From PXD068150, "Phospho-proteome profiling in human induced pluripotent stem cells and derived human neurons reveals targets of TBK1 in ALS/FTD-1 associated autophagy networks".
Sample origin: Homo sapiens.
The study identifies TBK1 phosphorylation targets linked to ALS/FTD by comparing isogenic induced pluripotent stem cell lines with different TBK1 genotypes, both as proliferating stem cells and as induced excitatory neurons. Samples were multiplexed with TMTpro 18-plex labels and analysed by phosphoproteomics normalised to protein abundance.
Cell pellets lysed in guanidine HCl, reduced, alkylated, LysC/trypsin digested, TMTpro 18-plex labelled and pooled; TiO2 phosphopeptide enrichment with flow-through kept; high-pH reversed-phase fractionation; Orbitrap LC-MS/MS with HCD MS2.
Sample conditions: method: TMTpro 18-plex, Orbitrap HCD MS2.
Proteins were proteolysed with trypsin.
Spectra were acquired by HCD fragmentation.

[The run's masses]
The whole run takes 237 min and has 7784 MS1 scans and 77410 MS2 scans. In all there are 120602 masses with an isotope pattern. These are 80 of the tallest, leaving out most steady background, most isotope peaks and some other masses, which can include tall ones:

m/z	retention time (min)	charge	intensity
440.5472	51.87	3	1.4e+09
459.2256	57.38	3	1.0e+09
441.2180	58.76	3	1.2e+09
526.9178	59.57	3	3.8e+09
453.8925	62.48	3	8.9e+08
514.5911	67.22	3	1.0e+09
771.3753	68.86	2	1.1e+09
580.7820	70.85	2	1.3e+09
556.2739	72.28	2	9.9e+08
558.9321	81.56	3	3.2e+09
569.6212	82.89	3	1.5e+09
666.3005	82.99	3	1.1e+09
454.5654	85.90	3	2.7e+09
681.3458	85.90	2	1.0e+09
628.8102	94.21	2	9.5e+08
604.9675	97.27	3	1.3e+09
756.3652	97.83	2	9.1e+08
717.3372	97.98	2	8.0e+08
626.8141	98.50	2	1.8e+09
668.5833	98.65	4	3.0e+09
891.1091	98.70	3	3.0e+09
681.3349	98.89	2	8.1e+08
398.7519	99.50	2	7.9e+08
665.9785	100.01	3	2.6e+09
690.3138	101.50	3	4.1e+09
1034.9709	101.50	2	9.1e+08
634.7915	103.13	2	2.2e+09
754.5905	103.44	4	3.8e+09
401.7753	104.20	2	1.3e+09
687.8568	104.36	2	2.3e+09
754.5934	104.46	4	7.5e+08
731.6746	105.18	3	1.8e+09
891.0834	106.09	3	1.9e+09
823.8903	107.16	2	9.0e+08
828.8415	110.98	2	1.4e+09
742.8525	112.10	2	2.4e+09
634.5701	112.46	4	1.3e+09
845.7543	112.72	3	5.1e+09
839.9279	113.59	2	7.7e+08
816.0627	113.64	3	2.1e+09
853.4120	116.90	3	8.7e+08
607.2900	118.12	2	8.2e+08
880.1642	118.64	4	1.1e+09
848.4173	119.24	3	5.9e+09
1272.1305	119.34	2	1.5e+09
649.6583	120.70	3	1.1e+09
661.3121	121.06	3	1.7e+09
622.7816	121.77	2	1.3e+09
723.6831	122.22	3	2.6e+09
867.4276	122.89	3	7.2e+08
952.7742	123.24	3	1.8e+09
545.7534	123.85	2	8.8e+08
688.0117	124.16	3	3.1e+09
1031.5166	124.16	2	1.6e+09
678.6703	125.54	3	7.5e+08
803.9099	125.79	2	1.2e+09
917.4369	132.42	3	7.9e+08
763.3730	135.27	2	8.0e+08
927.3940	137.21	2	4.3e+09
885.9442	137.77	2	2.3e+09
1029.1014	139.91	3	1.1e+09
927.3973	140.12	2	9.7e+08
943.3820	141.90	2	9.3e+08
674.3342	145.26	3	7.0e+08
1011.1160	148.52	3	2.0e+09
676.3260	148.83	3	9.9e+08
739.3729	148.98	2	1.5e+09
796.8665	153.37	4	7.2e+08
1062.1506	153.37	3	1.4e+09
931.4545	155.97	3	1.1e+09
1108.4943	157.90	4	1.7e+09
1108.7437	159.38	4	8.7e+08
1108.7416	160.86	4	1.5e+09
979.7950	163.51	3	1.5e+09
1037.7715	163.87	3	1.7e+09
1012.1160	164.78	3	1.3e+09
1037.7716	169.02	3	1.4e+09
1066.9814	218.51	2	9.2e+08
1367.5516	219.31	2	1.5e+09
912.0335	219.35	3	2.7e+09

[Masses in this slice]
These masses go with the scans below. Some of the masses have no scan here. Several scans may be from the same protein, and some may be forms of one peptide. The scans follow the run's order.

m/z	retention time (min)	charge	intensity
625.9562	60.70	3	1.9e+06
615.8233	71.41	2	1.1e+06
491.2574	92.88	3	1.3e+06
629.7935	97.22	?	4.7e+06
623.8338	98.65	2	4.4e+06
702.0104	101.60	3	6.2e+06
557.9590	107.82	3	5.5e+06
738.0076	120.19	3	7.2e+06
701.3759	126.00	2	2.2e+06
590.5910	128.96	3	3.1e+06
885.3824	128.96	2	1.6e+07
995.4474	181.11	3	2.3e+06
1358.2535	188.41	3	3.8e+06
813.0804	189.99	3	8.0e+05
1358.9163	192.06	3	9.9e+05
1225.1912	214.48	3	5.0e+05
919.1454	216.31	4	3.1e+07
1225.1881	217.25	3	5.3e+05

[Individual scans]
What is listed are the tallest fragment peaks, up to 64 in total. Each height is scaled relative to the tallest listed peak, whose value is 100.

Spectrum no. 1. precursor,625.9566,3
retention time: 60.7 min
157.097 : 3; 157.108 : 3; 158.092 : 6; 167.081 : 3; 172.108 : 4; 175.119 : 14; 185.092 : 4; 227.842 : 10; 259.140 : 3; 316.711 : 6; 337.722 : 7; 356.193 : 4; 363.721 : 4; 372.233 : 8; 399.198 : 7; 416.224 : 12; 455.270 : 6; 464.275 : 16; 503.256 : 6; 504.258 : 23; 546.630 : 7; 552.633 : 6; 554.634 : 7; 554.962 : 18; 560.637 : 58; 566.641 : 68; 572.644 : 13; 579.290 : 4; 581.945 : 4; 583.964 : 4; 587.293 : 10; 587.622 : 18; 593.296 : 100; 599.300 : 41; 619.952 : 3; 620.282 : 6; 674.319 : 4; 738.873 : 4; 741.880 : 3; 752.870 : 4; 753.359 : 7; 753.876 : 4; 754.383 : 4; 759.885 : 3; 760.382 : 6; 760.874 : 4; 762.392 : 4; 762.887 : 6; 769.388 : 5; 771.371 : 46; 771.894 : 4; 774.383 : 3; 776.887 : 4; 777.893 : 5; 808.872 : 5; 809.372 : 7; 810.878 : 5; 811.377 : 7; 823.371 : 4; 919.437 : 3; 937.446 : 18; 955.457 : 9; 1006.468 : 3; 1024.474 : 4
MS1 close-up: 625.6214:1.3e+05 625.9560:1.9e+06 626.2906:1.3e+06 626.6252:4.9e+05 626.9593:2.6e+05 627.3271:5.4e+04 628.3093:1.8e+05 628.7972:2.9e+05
Peptide: (tmtpro)-GRRS(ph)PS(ph)PGNSPSGR
Est. probability: 99%
Alternative assignments: none close
Source protein: Mitogen-activated protein kinase kinase kinase 1 (MAP3K1, Q13233)
Identified fragments: 157.10: SP-CO internal | 157.11: y1-H2O | 158.09: y1-NH3 | 167.08: SP-H2O internal | 175.12: y1 | 185.09: SP internal | 337.72: b3²⁺ | 372.23: b4-H3PO4²⁺ | 399.20: y4-NH3 | 416.22: y4 | 503.26: y5 | 504.26: b6-H3PO4²⁺ | 593.30: precursor-H3PO4³⁺ | 619.95: precursor-H2O³⁺ | 620.28: precursor-NH3³⁺ | 674.32: y7 | 753.36: y8-H2O | 771.37: y8 | 937.45: y10-H3PO4

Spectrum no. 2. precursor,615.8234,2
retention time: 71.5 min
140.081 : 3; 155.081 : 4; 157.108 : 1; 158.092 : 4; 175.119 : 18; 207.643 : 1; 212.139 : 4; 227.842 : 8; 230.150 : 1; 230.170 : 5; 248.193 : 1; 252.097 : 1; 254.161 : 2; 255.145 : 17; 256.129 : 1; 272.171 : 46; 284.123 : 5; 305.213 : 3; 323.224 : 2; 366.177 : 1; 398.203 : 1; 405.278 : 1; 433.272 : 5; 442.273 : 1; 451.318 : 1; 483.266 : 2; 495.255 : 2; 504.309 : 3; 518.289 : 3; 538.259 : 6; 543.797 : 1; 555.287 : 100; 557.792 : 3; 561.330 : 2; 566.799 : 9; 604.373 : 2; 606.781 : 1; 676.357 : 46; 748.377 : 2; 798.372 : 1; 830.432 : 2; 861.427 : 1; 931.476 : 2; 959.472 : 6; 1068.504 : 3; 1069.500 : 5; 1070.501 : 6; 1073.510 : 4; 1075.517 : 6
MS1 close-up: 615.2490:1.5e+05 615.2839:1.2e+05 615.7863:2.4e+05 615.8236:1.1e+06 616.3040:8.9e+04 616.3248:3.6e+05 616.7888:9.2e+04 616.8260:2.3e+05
Peptide: (tmtpro)-QAGDPGEPR
Est. probability: 99%
Alternative assignments: none close
Source protein: Protein Shroom2 (SHROOM2, Q13796)
Identified fragments: 155.08: PG internal | 157.11: y1-H2O | 158.09: y1-NH3 | 175.12: y1 | 254.16: y2-H2O | 255.15: y2-NH3 | 272.17: y2 | 284.12: PGE internal | 305.21: whole tag | 405.28: a1 | 433.27: b1 | 504.31: b2 | 538.26: y5-NH3 | 555.29: y5 | 561.33: b3 | 676.36: b4 | 798.37: y8 | 830.43: b6 | 931.48: a7 | 959.47: b7

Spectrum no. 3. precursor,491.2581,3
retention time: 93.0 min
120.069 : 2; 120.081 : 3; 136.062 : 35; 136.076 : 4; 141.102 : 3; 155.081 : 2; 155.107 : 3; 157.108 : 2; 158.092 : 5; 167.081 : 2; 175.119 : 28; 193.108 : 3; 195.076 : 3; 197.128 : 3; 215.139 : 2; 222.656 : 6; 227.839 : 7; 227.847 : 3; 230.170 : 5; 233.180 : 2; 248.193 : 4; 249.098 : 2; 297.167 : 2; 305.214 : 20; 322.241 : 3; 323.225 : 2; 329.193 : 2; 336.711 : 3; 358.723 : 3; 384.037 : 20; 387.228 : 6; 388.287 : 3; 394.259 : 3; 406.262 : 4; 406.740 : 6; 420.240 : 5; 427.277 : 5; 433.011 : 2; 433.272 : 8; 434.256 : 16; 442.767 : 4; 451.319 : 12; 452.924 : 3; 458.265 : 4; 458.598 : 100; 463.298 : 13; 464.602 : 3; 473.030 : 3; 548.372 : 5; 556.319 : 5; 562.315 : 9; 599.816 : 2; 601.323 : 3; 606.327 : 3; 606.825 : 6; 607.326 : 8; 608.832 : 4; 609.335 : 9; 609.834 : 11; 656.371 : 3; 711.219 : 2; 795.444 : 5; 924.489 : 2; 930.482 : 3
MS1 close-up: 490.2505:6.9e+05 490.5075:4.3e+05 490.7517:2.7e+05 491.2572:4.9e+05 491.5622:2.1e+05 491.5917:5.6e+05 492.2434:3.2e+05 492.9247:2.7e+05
Peptide: (tmtpro)-QEAS(ph)VELRR
Est. probability: 65%
Alternative assignments: none close
Source protein: Protein Shroom2 (SHROOM2, Q13796), if the peptide is right
Identified fragments: 157.11: y1-H2O | 158.09: y1-NH3 | 175.12: y1 | 222.66: y3²⁺ | 305.21: whole tag | 336.71: y5²⁺ | 406.74: y7-H3PO4²⁺ | 427.28: y3-NH3 | 433.27: b1 | 458.60: precursor-H3PO4³⁺ | 556.32: y4-NH3 | 562.32: b2 | 930.48: b6-H3PO4

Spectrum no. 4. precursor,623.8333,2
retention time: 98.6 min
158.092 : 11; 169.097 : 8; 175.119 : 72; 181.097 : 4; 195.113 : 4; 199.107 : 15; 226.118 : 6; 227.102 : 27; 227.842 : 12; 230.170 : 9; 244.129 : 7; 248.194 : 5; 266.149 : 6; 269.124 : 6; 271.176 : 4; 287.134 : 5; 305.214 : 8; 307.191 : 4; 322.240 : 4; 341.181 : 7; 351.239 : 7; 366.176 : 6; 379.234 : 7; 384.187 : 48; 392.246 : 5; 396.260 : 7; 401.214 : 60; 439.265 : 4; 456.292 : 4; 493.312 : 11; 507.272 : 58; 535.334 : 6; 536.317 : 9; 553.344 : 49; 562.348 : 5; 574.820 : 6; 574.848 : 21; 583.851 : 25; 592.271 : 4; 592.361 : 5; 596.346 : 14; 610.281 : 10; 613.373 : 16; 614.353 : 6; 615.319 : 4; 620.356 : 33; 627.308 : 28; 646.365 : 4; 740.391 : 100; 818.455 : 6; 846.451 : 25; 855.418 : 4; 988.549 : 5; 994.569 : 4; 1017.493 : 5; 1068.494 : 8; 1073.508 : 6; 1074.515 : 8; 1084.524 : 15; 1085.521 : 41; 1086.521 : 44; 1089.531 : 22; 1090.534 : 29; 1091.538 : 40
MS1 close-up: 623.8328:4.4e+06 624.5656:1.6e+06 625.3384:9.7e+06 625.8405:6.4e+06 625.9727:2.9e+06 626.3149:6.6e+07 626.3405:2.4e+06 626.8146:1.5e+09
Peptide: (tmtpro)-SDIPEPER
Est. probability: 99%
Alternative assignments: none close
Source protein: THO complex subunit 2 (THOC2, Q8NI27)
Identified fragments: 158.09: y1-NH3 | 175.12: y1 | 199.11: PE-CO internal | 227.10: PE internal | 287.13: y2-NH3 | 305.21: whole tag | 384.19: y3-NH3 | 392.25: b1 | 401.21: y3 | 507.27: b2 | 592.36: a3 | 610.28: y5-NH3 | 615.32: precursor-NH3²⁺ | 620.36: b3 | 627.31: y5 | 740.39: y6 | 818.46: a5 | 846.45: b5 | 855.42: y7

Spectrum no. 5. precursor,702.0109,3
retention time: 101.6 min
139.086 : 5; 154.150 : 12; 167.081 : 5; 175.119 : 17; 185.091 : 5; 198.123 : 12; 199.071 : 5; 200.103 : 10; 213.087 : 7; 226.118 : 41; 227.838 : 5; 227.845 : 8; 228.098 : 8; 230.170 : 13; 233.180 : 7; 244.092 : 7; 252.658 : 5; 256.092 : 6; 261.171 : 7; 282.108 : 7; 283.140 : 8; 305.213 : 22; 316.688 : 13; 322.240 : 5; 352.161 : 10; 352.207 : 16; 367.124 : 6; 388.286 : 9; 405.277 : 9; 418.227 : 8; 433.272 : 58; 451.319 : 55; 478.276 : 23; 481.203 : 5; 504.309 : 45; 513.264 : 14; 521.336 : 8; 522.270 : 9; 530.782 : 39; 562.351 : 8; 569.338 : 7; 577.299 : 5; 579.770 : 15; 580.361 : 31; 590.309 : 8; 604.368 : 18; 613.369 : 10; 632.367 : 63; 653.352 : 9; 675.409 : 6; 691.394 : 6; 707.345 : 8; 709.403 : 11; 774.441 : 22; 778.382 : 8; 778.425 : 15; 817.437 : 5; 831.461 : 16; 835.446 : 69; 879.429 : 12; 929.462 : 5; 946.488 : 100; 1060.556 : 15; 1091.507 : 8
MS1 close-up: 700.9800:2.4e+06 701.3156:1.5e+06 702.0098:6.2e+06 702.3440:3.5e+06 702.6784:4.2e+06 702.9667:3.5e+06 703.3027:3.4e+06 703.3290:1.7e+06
Peptide: (tmtpro)-QAQAAGDPQGS(ph)EEK(tmtpro)
Est. probability: 99%
Alternative assignments: none close
Source protein: Protein Shroom2 (SHROOM2, Q13796)
Identified fragments: 185.09: DP-CO internal | 198.12: PQ-CO internal | 200.10: AQ internal | 213.09: DP internal | 226.12: PQ internal | 244.09: AGD internal | 283.14: PQG internal | 305.21: whole tag | 405.28: a1 | 418.23: y5-H3PO4²⁺ | 433.27: b1 | 451.32: y1 | 504.31: b2 | 530.78: y7-H3PO4²⁺ | 562.35: y2-H2O | 579.77: y7²⁺ | 580.36: y2 | 604.37: a3 | 632.37: b3 | 691.39: y3-H2O | 709.40: y3 | 774.44: b5 | 778.43: y4-H3PO4 | 831.46: b6 | 835.45: y5-H3PO4 | 929.46: b7-NH3 | 946.49: b7 | 1060.56: y7-H3PO4

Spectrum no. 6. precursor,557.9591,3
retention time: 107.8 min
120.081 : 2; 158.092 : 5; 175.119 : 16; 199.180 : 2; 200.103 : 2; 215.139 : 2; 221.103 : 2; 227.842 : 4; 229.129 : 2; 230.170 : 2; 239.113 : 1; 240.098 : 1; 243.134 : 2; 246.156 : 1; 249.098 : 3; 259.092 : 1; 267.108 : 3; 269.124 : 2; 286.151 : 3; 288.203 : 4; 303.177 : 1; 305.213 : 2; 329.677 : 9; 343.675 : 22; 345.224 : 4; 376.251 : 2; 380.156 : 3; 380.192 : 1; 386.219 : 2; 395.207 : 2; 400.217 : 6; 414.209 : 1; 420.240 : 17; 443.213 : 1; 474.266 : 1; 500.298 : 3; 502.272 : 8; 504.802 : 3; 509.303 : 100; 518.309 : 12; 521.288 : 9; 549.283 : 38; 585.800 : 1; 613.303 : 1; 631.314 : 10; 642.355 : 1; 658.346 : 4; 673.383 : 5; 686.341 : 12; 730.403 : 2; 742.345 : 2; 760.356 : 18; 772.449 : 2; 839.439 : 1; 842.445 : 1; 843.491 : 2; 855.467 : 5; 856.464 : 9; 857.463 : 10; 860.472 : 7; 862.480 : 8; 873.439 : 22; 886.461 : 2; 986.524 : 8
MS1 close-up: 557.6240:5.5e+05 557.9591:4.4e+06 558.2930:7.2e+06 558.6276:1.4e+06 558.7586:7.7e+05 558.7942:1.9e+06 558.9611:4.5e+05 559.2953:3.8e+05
Peptide: (tmtpro)-DEHLLEEAQQR
Est. probability: 99%
Alternative assignments: none close
Source protein: Protein Shroom2 (SHROOM2, Q13796)
Identified fragments: 158.09: y1-NH3 | 175.12: y1 | 200.10: AQ internal | 215.14: LE-CO internal | 239.11: EH-CO internal | 243.13: LE internal | 249.10: EH-H2O internal | 259.09: EE internal | 267.11: EH internal | 286.15: y2-NH3 | 303.18: y2 | 305.21: whole tag | 343.68: b3²⁺ | 380.19: EHL internal | 400.22: b4²⁺ | 414.21: y3-NH3 | 420.24: b1 | 443.21: LEEA internal | 502.27: y4 | 549.28: b2 | 585.80: b7²⁺ | 613.30: y5-H2O | 631.31: y5 | 658.35: a3 | 686.34: b3 | 742.35: y6-H2O | 760.36: y6 | 873.44: y7 | 986.52: y8

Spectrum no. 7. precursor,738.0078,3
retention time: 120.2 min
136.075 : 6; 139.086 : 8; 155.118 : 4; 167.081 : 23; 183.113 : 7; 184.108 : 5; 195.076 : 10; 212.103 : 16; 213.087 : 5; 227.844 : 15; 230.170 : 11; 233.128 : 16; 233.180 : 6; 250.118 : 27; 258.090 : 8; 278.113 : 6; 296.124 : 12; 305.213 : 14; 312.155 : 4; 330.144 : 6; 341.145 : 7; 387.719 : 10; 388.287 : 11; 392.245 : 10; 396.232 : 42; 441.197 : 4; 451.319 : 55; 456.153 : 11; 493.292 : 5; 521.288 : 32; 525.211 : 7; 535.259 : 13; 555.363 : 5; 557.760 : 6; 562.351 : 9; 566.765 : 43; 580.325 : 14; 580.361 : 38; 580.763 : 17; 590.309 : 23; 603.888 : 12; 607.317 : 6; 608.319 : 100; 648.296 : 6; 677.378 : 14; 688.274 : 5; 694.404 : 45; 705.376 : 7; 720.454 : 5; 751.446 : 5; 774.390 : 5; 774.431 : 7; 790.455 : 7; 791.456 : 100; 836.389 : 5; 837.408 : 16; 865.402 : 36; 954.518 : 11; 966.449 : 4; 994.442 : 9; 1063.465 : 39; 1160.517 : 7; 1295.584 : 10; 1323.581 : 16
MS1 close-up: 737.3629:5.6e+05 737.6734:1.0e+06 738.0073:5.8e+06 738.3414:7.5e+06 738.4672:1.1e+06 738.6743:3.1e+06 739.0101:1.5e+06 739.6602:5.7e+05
Peptide: (tmtpro)-SESPC(cam)ES(ph)PYPNEK(tmtpro)
Est. probability: 99%
Alternative assignments: none close
Source protein: THO complex subunit 2 (THOC2, Q8NI27)
Identified fragments: 136.08: immonium Y | 184.11: PN-CO internal | 212.10: PN internal | 258.09: PC(cam) internal | 305.21: whole tag | 341.15: PNE internal | 387.72: y4-NH3²⁺ | 392.25: b1 | 396.23: y4²⁺ | 451.32: y1 | 493.29: a2 | 521.29: b2 | 562.35: y2-H2O | 580.33: a3 | 580.36: y2 | 590.31: b3-H2O | 608.32: b3 | 677.38: y3-NH3 | 694.40: y3 | 705.38: b4 | 774.43: y4-NH3 | 791.46: y4 | 837.41: a5 | 865.40: b5 | 954.52: y5 | 966.45: a6 | 994.44: b6 | 1063.47: b7-H3PO4 | 1160.52: b8-H3PO4 | 1323.58: b9-H3PO4

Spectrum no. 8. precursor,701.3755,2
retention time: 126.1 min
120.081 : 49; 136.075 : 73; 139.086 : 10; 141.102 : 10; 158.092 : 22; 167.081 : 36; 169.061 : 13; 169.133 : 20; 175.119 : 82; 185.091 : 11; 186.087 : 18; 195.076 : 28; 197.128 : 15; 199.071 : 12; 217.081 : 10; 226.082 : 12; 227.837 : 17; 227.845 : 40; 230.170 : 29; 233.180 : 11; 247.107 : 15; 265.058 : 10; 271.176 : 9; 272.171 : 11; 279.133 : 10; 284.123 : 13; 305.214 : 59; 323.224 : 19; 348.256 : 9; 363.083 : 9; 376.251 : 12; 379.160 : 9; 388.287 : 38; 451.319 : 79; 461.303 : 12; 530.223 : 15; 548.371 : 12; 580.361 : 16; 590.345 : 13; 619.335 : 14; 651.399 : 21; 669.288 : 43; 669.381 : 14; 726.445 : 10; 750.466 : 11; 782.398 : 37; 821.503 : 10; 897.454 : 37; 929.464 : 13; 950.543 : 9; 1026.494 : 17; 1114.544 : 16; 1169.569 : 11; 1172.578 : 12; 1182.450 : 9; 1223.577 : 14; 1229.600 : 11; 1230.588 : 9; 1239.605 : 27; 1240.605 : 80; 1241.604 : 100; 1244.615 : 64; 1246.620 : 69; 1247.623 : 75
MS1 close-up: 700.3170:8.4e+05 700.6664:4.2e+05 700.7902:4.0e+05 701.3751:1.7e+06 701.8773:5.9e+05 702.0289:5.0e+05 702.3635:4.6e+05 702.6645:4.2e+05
Peptide: (tmtpro)-AEGGYFGQIR
Est. probability: 99%
Alternative assignments: none close
Source protein: THO complex subunit 2 (THOC2, Q8NI27)
Identified fragments: 120.08: immonium F | 136.08: immonium Y | 158.09: y1-NH3 | 175.12: y1 | 271.18: y2-NH3 | 305.21: whole tag | 348.26: a1 | 376.25: b1 | 619.34: b4 | 782.40: b5 | 897.45: y8 | 929.46: b6 | 1026.49: y9 | 1114.54: b8

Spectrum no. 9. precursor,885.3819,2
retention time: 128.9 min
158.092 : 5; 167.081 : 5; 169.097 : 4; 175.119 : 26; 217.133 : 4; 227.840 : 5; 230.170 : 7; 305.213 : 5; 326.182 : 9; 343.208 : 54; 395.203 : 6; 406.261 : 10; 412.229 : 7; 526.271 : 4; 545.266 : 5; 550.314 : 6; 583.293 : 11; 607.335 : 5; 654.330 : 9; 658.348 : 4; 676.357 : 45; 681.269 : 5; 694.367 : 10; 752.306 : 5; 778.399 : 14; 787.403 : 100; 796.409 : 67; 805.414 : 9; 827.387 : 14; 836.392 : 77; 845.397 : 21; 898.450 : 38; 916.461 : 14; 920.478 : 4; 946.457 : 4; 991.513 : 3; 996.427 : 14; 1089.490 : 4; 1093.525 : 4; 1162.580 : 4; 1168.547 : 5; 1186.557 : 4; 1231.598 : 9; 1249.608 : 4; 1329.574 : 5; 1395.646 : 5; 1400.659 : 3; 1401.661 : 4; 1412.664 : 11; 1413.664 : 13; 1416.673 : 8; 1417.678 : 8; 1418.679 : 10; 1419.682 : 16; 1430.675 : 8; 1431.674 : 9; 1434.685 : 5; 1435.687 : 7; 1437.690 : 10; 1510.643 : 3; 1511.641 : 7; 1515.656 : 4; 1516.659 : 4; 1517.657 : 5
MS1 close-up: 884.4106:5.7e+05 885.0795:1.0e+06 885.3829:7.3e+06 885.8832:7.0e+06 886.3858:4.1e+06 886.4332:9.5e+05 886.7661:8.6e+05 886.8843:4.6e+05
Peptide: (tmtpro)-TGSGS(ph)PFAGNS(ph)PAR
Est. probability: 99%
Alternative assignments: none close
Source protein: Zinc finger CCCH domain-containing protein 4 (ZC3H4, Q9UPT8)
Identified fragments: 158.09: y1-NH3 | 169.10: PA internal | 175.12: y1 | 305.21: whole tag | 326.18: y3-NH3 | 343.21: y3 | 406.26: b1 | 412.23: y4-H3PO4 | 526.27: y5-H3PO4 | 550.31: b3 | 583.29: y6-H3PO4 | 607.34: b4 | 654.33: y7-H3PO4 | 676.36: b5-H3PO4 | 681.27: y6 | 752.31: y7 | 836.39: precursor-H3PO4²⁺ | 898.45: y9-H3PO4 | 920.48: b7-H3PO4 | 991.51: b8-H3PO4 | 996.43: y9 | 1089.49: b8 | 1162.58: b10-H3PO4 | 1329.57: b11-H3PO4

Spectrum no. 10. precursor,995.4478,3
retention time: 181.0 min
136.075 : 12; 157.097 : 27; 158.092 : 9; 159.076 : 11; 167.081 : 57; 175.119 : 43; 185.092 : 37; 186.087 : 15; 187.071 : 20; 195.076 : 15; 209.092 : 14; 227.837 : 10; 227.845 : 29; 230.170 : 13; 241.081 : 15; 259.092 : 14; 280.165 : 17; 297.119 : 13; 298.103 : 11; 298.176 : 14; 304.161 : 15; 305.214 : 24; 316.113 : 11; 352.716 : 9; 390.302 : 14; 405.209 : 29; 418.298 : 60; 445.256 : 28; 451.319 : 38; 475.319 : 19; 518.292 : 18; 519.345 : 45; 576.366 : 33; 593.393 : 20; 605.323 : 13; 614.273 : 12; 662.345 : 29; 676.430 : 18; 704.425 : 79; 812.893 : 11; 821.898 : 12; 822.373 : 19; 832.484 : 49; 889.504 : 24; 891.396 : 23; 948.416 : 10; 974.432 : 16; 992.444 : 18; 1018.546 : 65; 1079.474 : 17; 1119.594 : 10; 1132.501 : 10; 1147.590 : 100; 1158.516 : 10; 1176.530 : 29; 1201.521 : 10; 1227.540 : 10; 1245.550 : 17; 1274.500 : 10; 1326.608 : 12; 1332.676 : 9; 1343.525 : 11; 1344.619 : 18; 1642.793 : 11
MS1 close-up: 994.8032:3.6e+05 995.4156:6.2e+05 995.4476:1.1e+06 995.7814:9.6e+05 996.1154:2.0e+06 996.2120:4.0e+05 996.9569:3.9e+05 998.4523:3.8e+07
Peptide: (tmtpro)-LTGQQGEEPSLVS(ph)PSTS(ph)C(cam)GSLTER
Est. probability: 90%
Alternative assignments: (tmtpro)-LTGQQGEEPS(ph)LVSPSTS(ph)C(cam)GSLTER, 5%
Positional isomers that this scan does not fully resolve.
Source protein: A-kinase anchor protein 9 (AKAP9, Q99996)
Identified fragments for the leading candidate: 157.10: PS-CO internal | 158.09: y1-NH3 | 159.08: TG internal | 167.08: PS-H2O internal | 175.12: y1 | 185.09: PS internal | 186.09: GQ internal | 187.07: GE internal | 241.08: EE-H2O internal | 259.09: EE internal | 280.17: PSL-H2O internal | 298.10: GEE-H2O internal | 298.18: PSL internal | 304.16: y2 | 305.21: whole tag | 316.11: GEE internal | 390.30: a1 | 405.21: y3 | 418.30: b1 | 518.29: y4 | 519.35: b2 | 576.37: b3 | 605.32: y5 | 662.35: y6 | 676.43: a4 | 704.43: b4 | 822.37: y7 | 832.48: b5 | 889.50: b6 | 891.40: y8-H3PO4 | 992.44: y9-H3PO4 | 1018.55: b7 | 1079.47: y10-H3PO4 | 1119.59: a8 | 1147.59: b8 | 1176.53: y11-H3PO4 | 1274.50: y11 | 1343.53: y12-H3PO4

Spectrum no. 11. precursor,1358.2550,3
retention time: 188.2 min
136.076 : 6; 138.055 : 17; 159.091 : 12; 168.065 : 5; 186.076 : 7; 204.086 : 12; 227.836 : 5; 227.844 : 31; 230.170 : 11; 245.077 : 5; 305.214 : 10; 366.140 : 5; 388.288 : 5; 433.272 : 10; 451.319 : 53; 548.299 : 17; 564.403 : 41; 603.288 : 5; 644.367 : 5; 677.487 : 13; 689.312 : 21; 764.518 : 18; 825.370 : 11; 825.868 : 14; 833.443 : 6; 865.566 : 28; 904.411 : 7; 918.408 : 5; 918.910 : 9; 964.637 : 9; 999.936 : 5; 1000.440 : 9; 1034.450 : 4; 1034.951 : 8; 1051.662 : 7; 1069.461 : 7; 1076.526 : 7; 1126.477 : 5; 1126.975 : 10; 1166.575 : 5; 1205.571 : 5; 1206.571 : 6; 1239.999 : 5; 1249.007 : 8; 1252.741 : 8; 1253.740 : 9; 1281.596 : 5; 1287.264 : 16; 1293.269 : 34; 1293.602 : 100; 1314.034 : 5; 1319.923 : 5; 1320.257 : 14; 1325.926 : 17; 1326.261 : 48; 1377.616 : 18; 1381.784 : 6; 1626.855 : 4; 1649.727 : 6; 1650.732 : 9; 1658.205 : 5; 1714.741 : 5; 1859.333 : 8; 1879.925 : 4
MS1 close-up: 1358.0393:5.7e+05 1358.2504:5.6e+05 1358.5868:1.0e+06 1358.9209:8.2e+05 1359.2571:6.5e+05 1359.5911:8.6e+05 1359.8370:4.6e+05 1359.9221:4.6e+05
Peptide: (tmtpro)-QDRENEEGDTGNWYS(ph)S(ph)DEDEGGSSVTSILK(tmtpro)
Est. probability: 95%
Alternative assignments: none close
Source protein: Zinc finger CCCH domain-containing protein 4 (ZC3H4, Q9UPT8)
Identified fragments: 136.08: immonium Y | 159.09: immonium W | 305.21: whole tag | 433.27: b1 | 451.32: y1 | 548.30: b2 | 564.40: y2 | 603.29: b7²⁺ | 677.49: y3 | 689.31: b9²⁺ | 764.52: y4 | 825.37: b12²⁺ | 825.87: b12²⁺ M+1 | 833.44: b4 | 865.57: y5 | 918.41: b13²⁺ | 918.91: b13²⁺ M+1 | 964.64: y6 | 999.94: b14²⁺ | 1000.44: b14²⁺ M+1 | 1034.45: b15-H3PO4²⁺ | 1034.95: b15-H3PO4²⁺ M+1 | 1051.66: y7 | 1076.53: b6 | 1205.57: b7 | 1206.57: b7 M+1 | 1252.74: y10 | 1253.74: y10 M+1 | 1377.62: b9 | 1381.78: y11 | 1649.73: b12 | 1650.73: b12 M+1

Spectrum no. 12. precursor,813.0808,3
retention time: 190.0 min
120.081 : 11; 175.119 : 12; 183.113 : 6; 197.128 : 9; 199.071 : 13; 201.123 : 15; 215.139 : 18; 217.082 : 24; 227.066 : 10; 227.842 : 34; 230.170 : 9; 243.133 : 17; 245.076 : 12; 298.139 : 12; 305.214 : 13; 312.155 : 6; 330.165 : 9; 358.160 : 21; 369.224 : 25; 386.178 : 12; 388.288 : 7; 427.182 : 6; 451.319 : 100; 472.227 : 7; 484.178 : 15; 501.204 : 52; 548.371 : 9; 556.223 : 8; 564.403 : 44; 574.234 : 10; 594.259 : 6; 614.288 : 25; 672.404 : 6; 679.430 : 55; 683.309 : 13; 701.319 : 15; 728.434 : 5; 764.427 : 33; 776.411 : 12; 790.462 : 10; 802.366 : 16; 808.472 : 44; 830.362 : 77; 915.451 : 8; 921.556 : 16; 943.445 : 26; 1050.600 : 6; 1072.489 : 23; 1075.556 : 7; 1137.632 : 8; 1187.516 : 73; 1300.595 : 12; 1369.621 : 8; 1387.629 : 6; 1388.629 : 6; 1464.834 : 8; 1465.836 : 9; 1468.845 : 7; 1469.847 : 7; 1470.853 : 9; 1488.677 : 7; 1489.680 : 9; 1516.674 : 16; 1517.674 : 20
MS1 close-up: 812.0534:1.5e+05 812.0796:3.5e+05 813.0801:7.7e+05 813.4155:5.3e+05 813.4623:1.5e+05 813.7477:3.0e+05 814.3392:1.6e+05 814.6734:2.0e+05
Peptide: not identified

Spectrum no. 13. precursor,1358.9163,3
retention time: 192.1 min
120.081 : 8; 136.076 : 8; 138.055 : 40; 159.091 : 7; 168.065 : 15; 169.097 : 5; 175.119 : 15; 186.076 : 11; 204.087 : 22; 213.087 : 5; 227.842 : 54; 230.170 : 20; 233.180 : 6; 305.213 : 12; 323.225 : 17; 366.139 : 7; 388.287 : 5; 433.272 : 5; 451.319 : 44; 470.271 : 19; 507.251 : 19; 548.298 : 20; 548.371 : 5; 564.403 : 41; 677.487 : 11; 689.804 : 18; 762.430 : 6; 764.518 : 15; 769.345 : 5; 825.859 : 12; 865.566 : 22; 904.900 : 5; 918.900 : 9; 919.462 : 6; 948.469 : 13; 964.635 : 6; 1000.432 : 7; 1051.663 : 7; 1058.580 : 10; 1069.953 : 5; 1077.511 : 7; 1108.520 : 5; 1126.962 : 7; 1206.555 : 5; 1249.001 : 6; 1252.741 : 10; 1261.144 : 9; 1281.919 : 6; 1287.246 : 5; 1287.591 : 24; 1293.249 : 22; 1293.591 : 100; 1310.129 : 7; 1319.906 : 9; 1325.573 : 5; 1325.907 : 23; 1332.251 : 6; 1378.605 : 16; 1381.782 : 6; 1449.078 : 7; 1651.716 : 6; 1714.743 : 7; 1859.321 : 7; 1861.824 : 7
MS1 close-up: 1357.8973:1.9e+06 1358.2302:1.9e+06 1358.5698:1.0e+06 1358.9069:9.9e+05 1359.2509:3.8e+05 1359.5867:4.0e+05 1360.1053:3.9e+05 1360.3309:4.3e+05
Peptide: (tmtpro)-QDREN(deam)EEGDT(ph)GNWY(ph)SSDEDEGGSSVTSILK(tmtpro) at M+1
Est. probability: 90%
Alternative assignments: none close
Source protein: Zinc finger CCCH domain-containing protein 4 (ZC3H4, Q9UPT8)
Identified fragments: 136.08: immonium Y | 159.09: immonium W | 305.21: whole tag | 433.27: b1 | 451.32: y1 | 548.30: b2 | 564.40: y2 | 677.49: y3 | 689.80: b9²⁺ | 764.52: y4 | 865.57: y5 | 948.47: b5 | 964.64: y6 | 1051.66: y7 | 1077.51: b6 | 1206.56: b7 | 1252.74: y10 | 1378.61: b9 | 1381.78: y11 | 1714.74: y28-H3PO4²⁺

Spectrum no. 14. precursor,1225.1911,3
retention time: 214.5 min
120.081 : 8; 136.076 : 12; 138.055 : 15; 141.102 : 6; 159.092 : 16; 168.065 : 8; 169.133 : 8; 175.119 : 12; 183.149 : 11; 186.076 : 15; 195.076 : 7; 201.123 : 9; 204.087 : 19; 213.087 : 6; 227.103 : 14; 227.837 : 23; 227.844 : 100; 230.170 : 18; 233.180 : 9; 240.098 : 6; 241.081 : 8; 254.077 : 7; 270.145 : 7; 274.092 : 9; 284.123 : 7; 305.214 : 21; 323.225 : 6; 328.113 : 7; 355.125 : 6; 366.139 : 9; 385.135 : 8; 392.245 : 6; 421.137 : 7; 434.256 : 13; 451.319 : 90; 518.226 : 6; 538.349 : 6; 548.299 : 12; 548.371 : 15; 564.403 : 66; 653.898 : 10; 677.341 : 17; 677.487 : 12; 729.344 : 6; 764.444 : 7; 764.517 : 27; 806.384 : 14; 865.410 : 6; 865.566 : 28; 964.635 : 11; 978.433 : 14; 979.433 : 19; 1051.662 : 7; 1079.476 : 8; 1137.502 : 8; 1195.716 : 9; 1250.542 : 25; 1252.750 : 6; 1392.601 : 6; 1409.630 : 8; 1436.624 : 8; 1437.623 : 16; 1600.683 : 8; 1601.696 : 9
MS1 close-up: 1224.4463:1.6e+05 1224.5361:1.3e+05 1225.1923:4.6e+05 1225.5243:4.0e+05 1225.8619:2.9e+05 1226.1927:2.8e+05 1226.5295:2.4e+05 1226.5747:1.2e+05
Against scan 11, this peptide measures about 399.19 Da lighter. Recurring here: scan 11's y1, y2, y3, y4, y5, y6, y7 and y10. Shifted by that mass: scan 11's b4 to 434.26 (b1 here), b6 to 677.34 (b3 here), b7 to 806.38 (b4 here), b9 to 978.43 (b6 here), b12 to 1250.54 (b9 here).
Peptide: (tmtpro)-ENEEGDTGNWYS(ph)S(ph)DEDEGGSSVTSILK(tmtpro)
Est. probability: 65%
Alternative assignments: (tmtpro)-ENEEGDTGNWY(ph)S(ph)SDEDEGGSSVTSILK(tmtpro), 15%; (tmtpro)-ENEEGDTGNWY(ph)SS(ph)DEDEGGSSVTSILK(tmtpro), 15%
Positional isomers that this scan does not fully resolve.
Source protein: Zinc finger CCCH domain-containing protein 4 (ZC3H4, Q9UPT8)
Identified fragments for the leading candidate: 136.08: immonium Y | 159.09: immonium W | 201.12: VT internal | 305.21: whole tag | 434.26: b1 | 451.32: y1 | 548.30: b2 | 564.40: y2 | 677.34: b3 | 677.49: y3 | 764.52: y4 | 806.38: b4 | 865.57: y5 | 964.64: y6 | 978.43: b6 | 1051.66: y7 | 1079.48: b7 | 1195.72: y9 | 1250.54: b9 | 1252.75: y10 | 1436.62: b10

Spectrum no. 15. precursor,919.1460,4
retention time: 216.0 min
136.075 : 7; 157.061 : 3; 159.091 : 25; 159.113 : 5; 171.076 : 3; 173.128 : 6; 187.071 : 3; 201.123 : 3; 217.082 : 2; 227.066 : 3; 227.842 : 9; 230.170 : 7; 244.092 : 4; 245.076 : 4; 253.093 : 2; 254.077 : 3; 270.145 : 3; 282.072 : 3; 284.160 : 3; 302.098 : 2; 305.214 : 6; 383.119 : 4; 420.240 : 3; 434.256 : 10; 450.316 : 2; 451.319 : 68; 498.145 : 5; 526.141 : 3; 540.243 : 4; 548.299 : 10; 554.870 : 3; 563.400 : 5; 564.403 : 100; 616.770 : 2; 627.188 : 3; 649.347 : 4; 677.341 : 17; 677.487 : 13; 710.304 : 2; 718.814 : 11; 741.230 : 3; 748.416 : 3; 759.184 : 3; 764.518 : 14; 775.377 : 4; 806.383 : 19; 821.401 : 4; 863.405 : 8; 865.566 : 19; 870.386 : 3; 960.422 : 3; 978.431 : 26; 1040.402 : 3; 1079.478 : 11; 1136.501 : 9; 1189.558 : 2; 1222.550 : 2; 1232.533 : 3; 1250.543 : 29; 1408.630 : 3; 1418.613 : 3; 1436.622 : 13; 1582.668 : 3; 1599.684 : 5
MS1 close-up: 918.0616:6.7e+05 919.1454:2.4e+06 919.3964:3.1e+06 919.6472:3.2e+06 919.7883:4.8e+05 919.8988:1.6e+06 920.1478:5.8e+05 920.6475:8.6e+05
Peptide: (tmtpro)-ENEEGDTGNWYS(ph)S(ph)DEDEGGSSVTSILK(tmtpro)
Est. probability: 20%
Alternative assignments: (tmtpro)-ENEEGDTGNWYSSDEDEGGS(ph)S(ph)VTSILK(tmtpro), 15%; (tmtpro)-ENEEGDTGNWYS(ph)SDEDEGGS(ph)SVTSILK(tmtpro), 15%; (tmtpro)-ENEEGDTGNWYSS(ph)DEDEGGS(ph)SVTSILK(tmtpro), 15%
Positional isomers that this scan does not fully resolve.
Source protein: Zinc finger CCCH domain-containing protein 4 (ZC3H4, Q9UPT8), if the peptide is right
Identified fragments for the leading candidate: 136.08: immonium Y | 159.09: immonium W | 173.13: VT-CO internal | 187.07: EG internal | 201.12: VT internal | 217.08: DT internal | 227.07: DE-H2O internal | 244.09: NE internal | 245.08: DE internal | 302.10: EGD internal | 305.21: whole tag | 434.26: b1 | 451.32: y1 | 548.30: b2 | 564.40: y2 | 649.35: a3 | 677.34: b3 | 677.49: y3 | 764.52: y4 | 806.38: b4 | 863.41: b5 | 865.57: y5 | 960.42: b6-H2O | 978.43: b6 | 1079.48: b7 | 1136.50: b8 | 1222.55: a9 | 1232.53: b9-H2O | 1250.54: b9 | 1408.63: a10 | 1418.61: b10-H2O | 1436.62: b10 | 1582.67: b11-NH3 | 1599.68: b11

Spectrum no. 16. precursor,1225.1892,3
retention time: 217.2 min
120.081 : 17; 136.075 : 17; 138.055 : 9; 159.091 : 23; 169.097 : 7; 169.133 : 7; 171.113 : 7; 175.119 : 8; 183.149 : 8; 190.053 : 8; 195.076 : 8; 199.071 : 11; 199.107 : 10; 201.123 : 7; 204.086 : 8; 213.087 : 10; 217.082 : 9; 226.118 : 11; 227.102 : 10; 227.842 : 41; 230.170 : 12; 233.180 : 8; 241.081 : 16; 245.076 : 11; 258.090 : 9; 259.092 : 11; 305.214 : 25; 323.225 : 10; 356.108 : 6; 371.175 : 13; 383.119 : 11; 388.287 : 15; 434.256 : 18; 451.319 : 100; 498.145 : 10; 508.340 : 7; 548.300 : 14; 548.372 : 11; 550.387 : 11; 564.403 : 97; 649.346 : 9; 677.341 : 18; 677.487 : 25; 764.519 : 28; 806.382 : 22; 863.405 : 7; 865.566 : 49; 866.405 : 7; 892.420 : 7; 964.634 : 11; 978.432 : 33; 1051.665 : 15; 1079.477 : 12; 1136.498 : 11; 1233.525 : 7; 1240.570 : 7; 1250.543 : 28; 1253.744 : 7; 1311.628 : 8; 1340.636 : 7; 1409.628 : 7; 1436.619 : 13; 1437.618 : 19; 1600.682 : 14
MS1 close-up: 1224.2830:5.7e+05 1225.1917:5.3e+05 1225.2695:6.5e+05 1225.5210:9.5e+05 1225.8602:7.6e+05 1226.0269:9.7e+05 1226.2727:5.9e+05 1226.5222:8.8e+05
Peptide: (tmtpro)-ENEEGDTGNWYS(ph)S(ph)DEDEGGSSVTSILK(tmtpro)
Est. probability: 35%
Alternative assignments: (tmtpro)-ENEEGDTGNWYSS(ph)DEDEGGS(ph)SVTSILK(tmtpro), 20%; (tmtpro)-ENEEGDTGNWYS(ph)SDEDEGGS(ph)SVTSILK(tmtpro), 20%; (tmtpro)-ENEEGDTGNWY(ph)SS(ph)DEDEGGSSVTSILK(tmtpro), 5%
Positional isomers that this scan does not fully resolve.
Source protein: Zinc finger CCCH domain-containing protein 4 (ZC3H4, Q9UPT8)
Identified fragments for the leading candidate: 136.08: immonium Y | 159.09: immonium W | 199.07: DT-H2O internal | 201.12: VT internal | 217.08: DT internal | 241.08: EE-H2O internal | 245.08: DE internal | 259.09: EE internal | 305.21: whole tag | 434.26: b1 | 451.32: y1 | 548.30: b2 | 564.40: y2 | 649.35: a3 | 677.34: b3 | 677.49: y3 | 764.52: y4 | 806.38: b4 | 863.41: b5 | 865.57: y5 | 964.63: y6 | 978.43: b6 | 1051.67: y7 | 1079.48: b7 | 1136.50: b8 | 1233.53: b9-NH3 | 1250.54: b9 | 1436.62: b10 | 1437.62: b10 M+1

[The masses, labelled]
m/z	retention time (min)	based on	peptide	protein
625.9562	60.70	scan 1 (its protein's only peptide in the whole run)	(tmtpro)-GRRS(ph)PS(ph)PGNSPSGR	MAP3K1 (rests on one peptide)
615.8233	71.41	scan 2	(tmtpro)-QAGDPGEPR	SHROOM2
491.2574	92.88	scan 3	(tmtpro)-QEAS(ph)VELRR (uncertain)	SHROOM2, if the peptide is right
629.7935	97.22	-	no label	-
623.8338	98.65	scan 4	(tmtpro)-SDIPEPER	THOC2
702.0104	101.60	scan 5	(tmtpro)-QAQAAGDPQGS(ph)EEK(tmtpro)	SHROOM2
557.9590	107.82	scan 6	(tmtpro)-DEHLLEEAQQR	SHROOM2
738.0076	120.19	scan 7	(tmtpro)-SESPC(cam)ES(ph)PYPNEK(tmtpro)	THOC2
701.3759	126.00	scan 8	(tmtpro)-AEGGYFGQIR	THOC2
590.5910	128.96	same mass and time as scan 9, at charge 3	(tmtpro)-TGSGS(ph)PFAGNS(ph)PAR	ZC3H4
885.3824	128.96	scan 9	(tmtpro)-TGSGS(ph)PFAGNS(ph)PAR	ZC3H4
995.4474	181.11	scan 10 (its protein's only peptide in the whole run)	(tmtpro)-LTGQQGEEPSLVS(ph)PSTS(ph)C(cam)GSLTER (site uncertain)	AKAP9 (rests on one peptide)
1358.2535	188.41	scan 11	(tmtpro)-QDRENEEGDTGNWYS(ph)S(ph)DEDEGGSSVTSILK(tmtpro)	ZC3H4
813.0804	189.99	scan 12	no label	-
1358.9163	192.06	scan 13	(tmtpro)-QDREN(deam)EEGDT(ph)GNWY(ph)SSDEDEGGSSVTSILK(tmtpro) at M+1	ZC3H4
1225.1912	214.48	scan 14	(tmtpro)-ENEEGDTGNWYS(ph)S(ph)DEDEGGSSVTSILK(tmtpro) (site uncertain)	ZC3H4
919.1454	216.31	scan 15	(tmtpro)-ENEEGDTGNWYS(ph)S(ph)DEDEGGSSVTSILK(tmtpro) (only a guess)	ZC3H4, if the peptide is right
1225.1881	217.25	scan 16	(tmtpro)-ENEEGDTGNWYS(ph)S(ph)DEDEGGSSVTSILK(tmtpro) (site uncertain)	ZC3H4

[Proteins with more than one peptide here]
- Scans 2, 5 and 6: 3 peptides of Protein Shroom2 (SHROOM2, Q13796). These scans cover residues 251-264, 939-947 and 1354-1364 of its 1616 residues. Scan 3 may belong here too.
- Scans 4, 7 and 8: 3 peptides of THO complex subunit 2 (THOC2, Q8NI27). These scans cover residues 711-720, 1398-1405 and 1514-1526 of its 1593 residues.
- Scans 9, 11, 13, 14 and 16: 3 peptides of Zinc finger CCCH domain-containing protein 4 (ZC3H4, Q9UPT8). These scans cover residues 793-822 and 1265-1278 of its 1303 residues. Scan 15 may belong here too.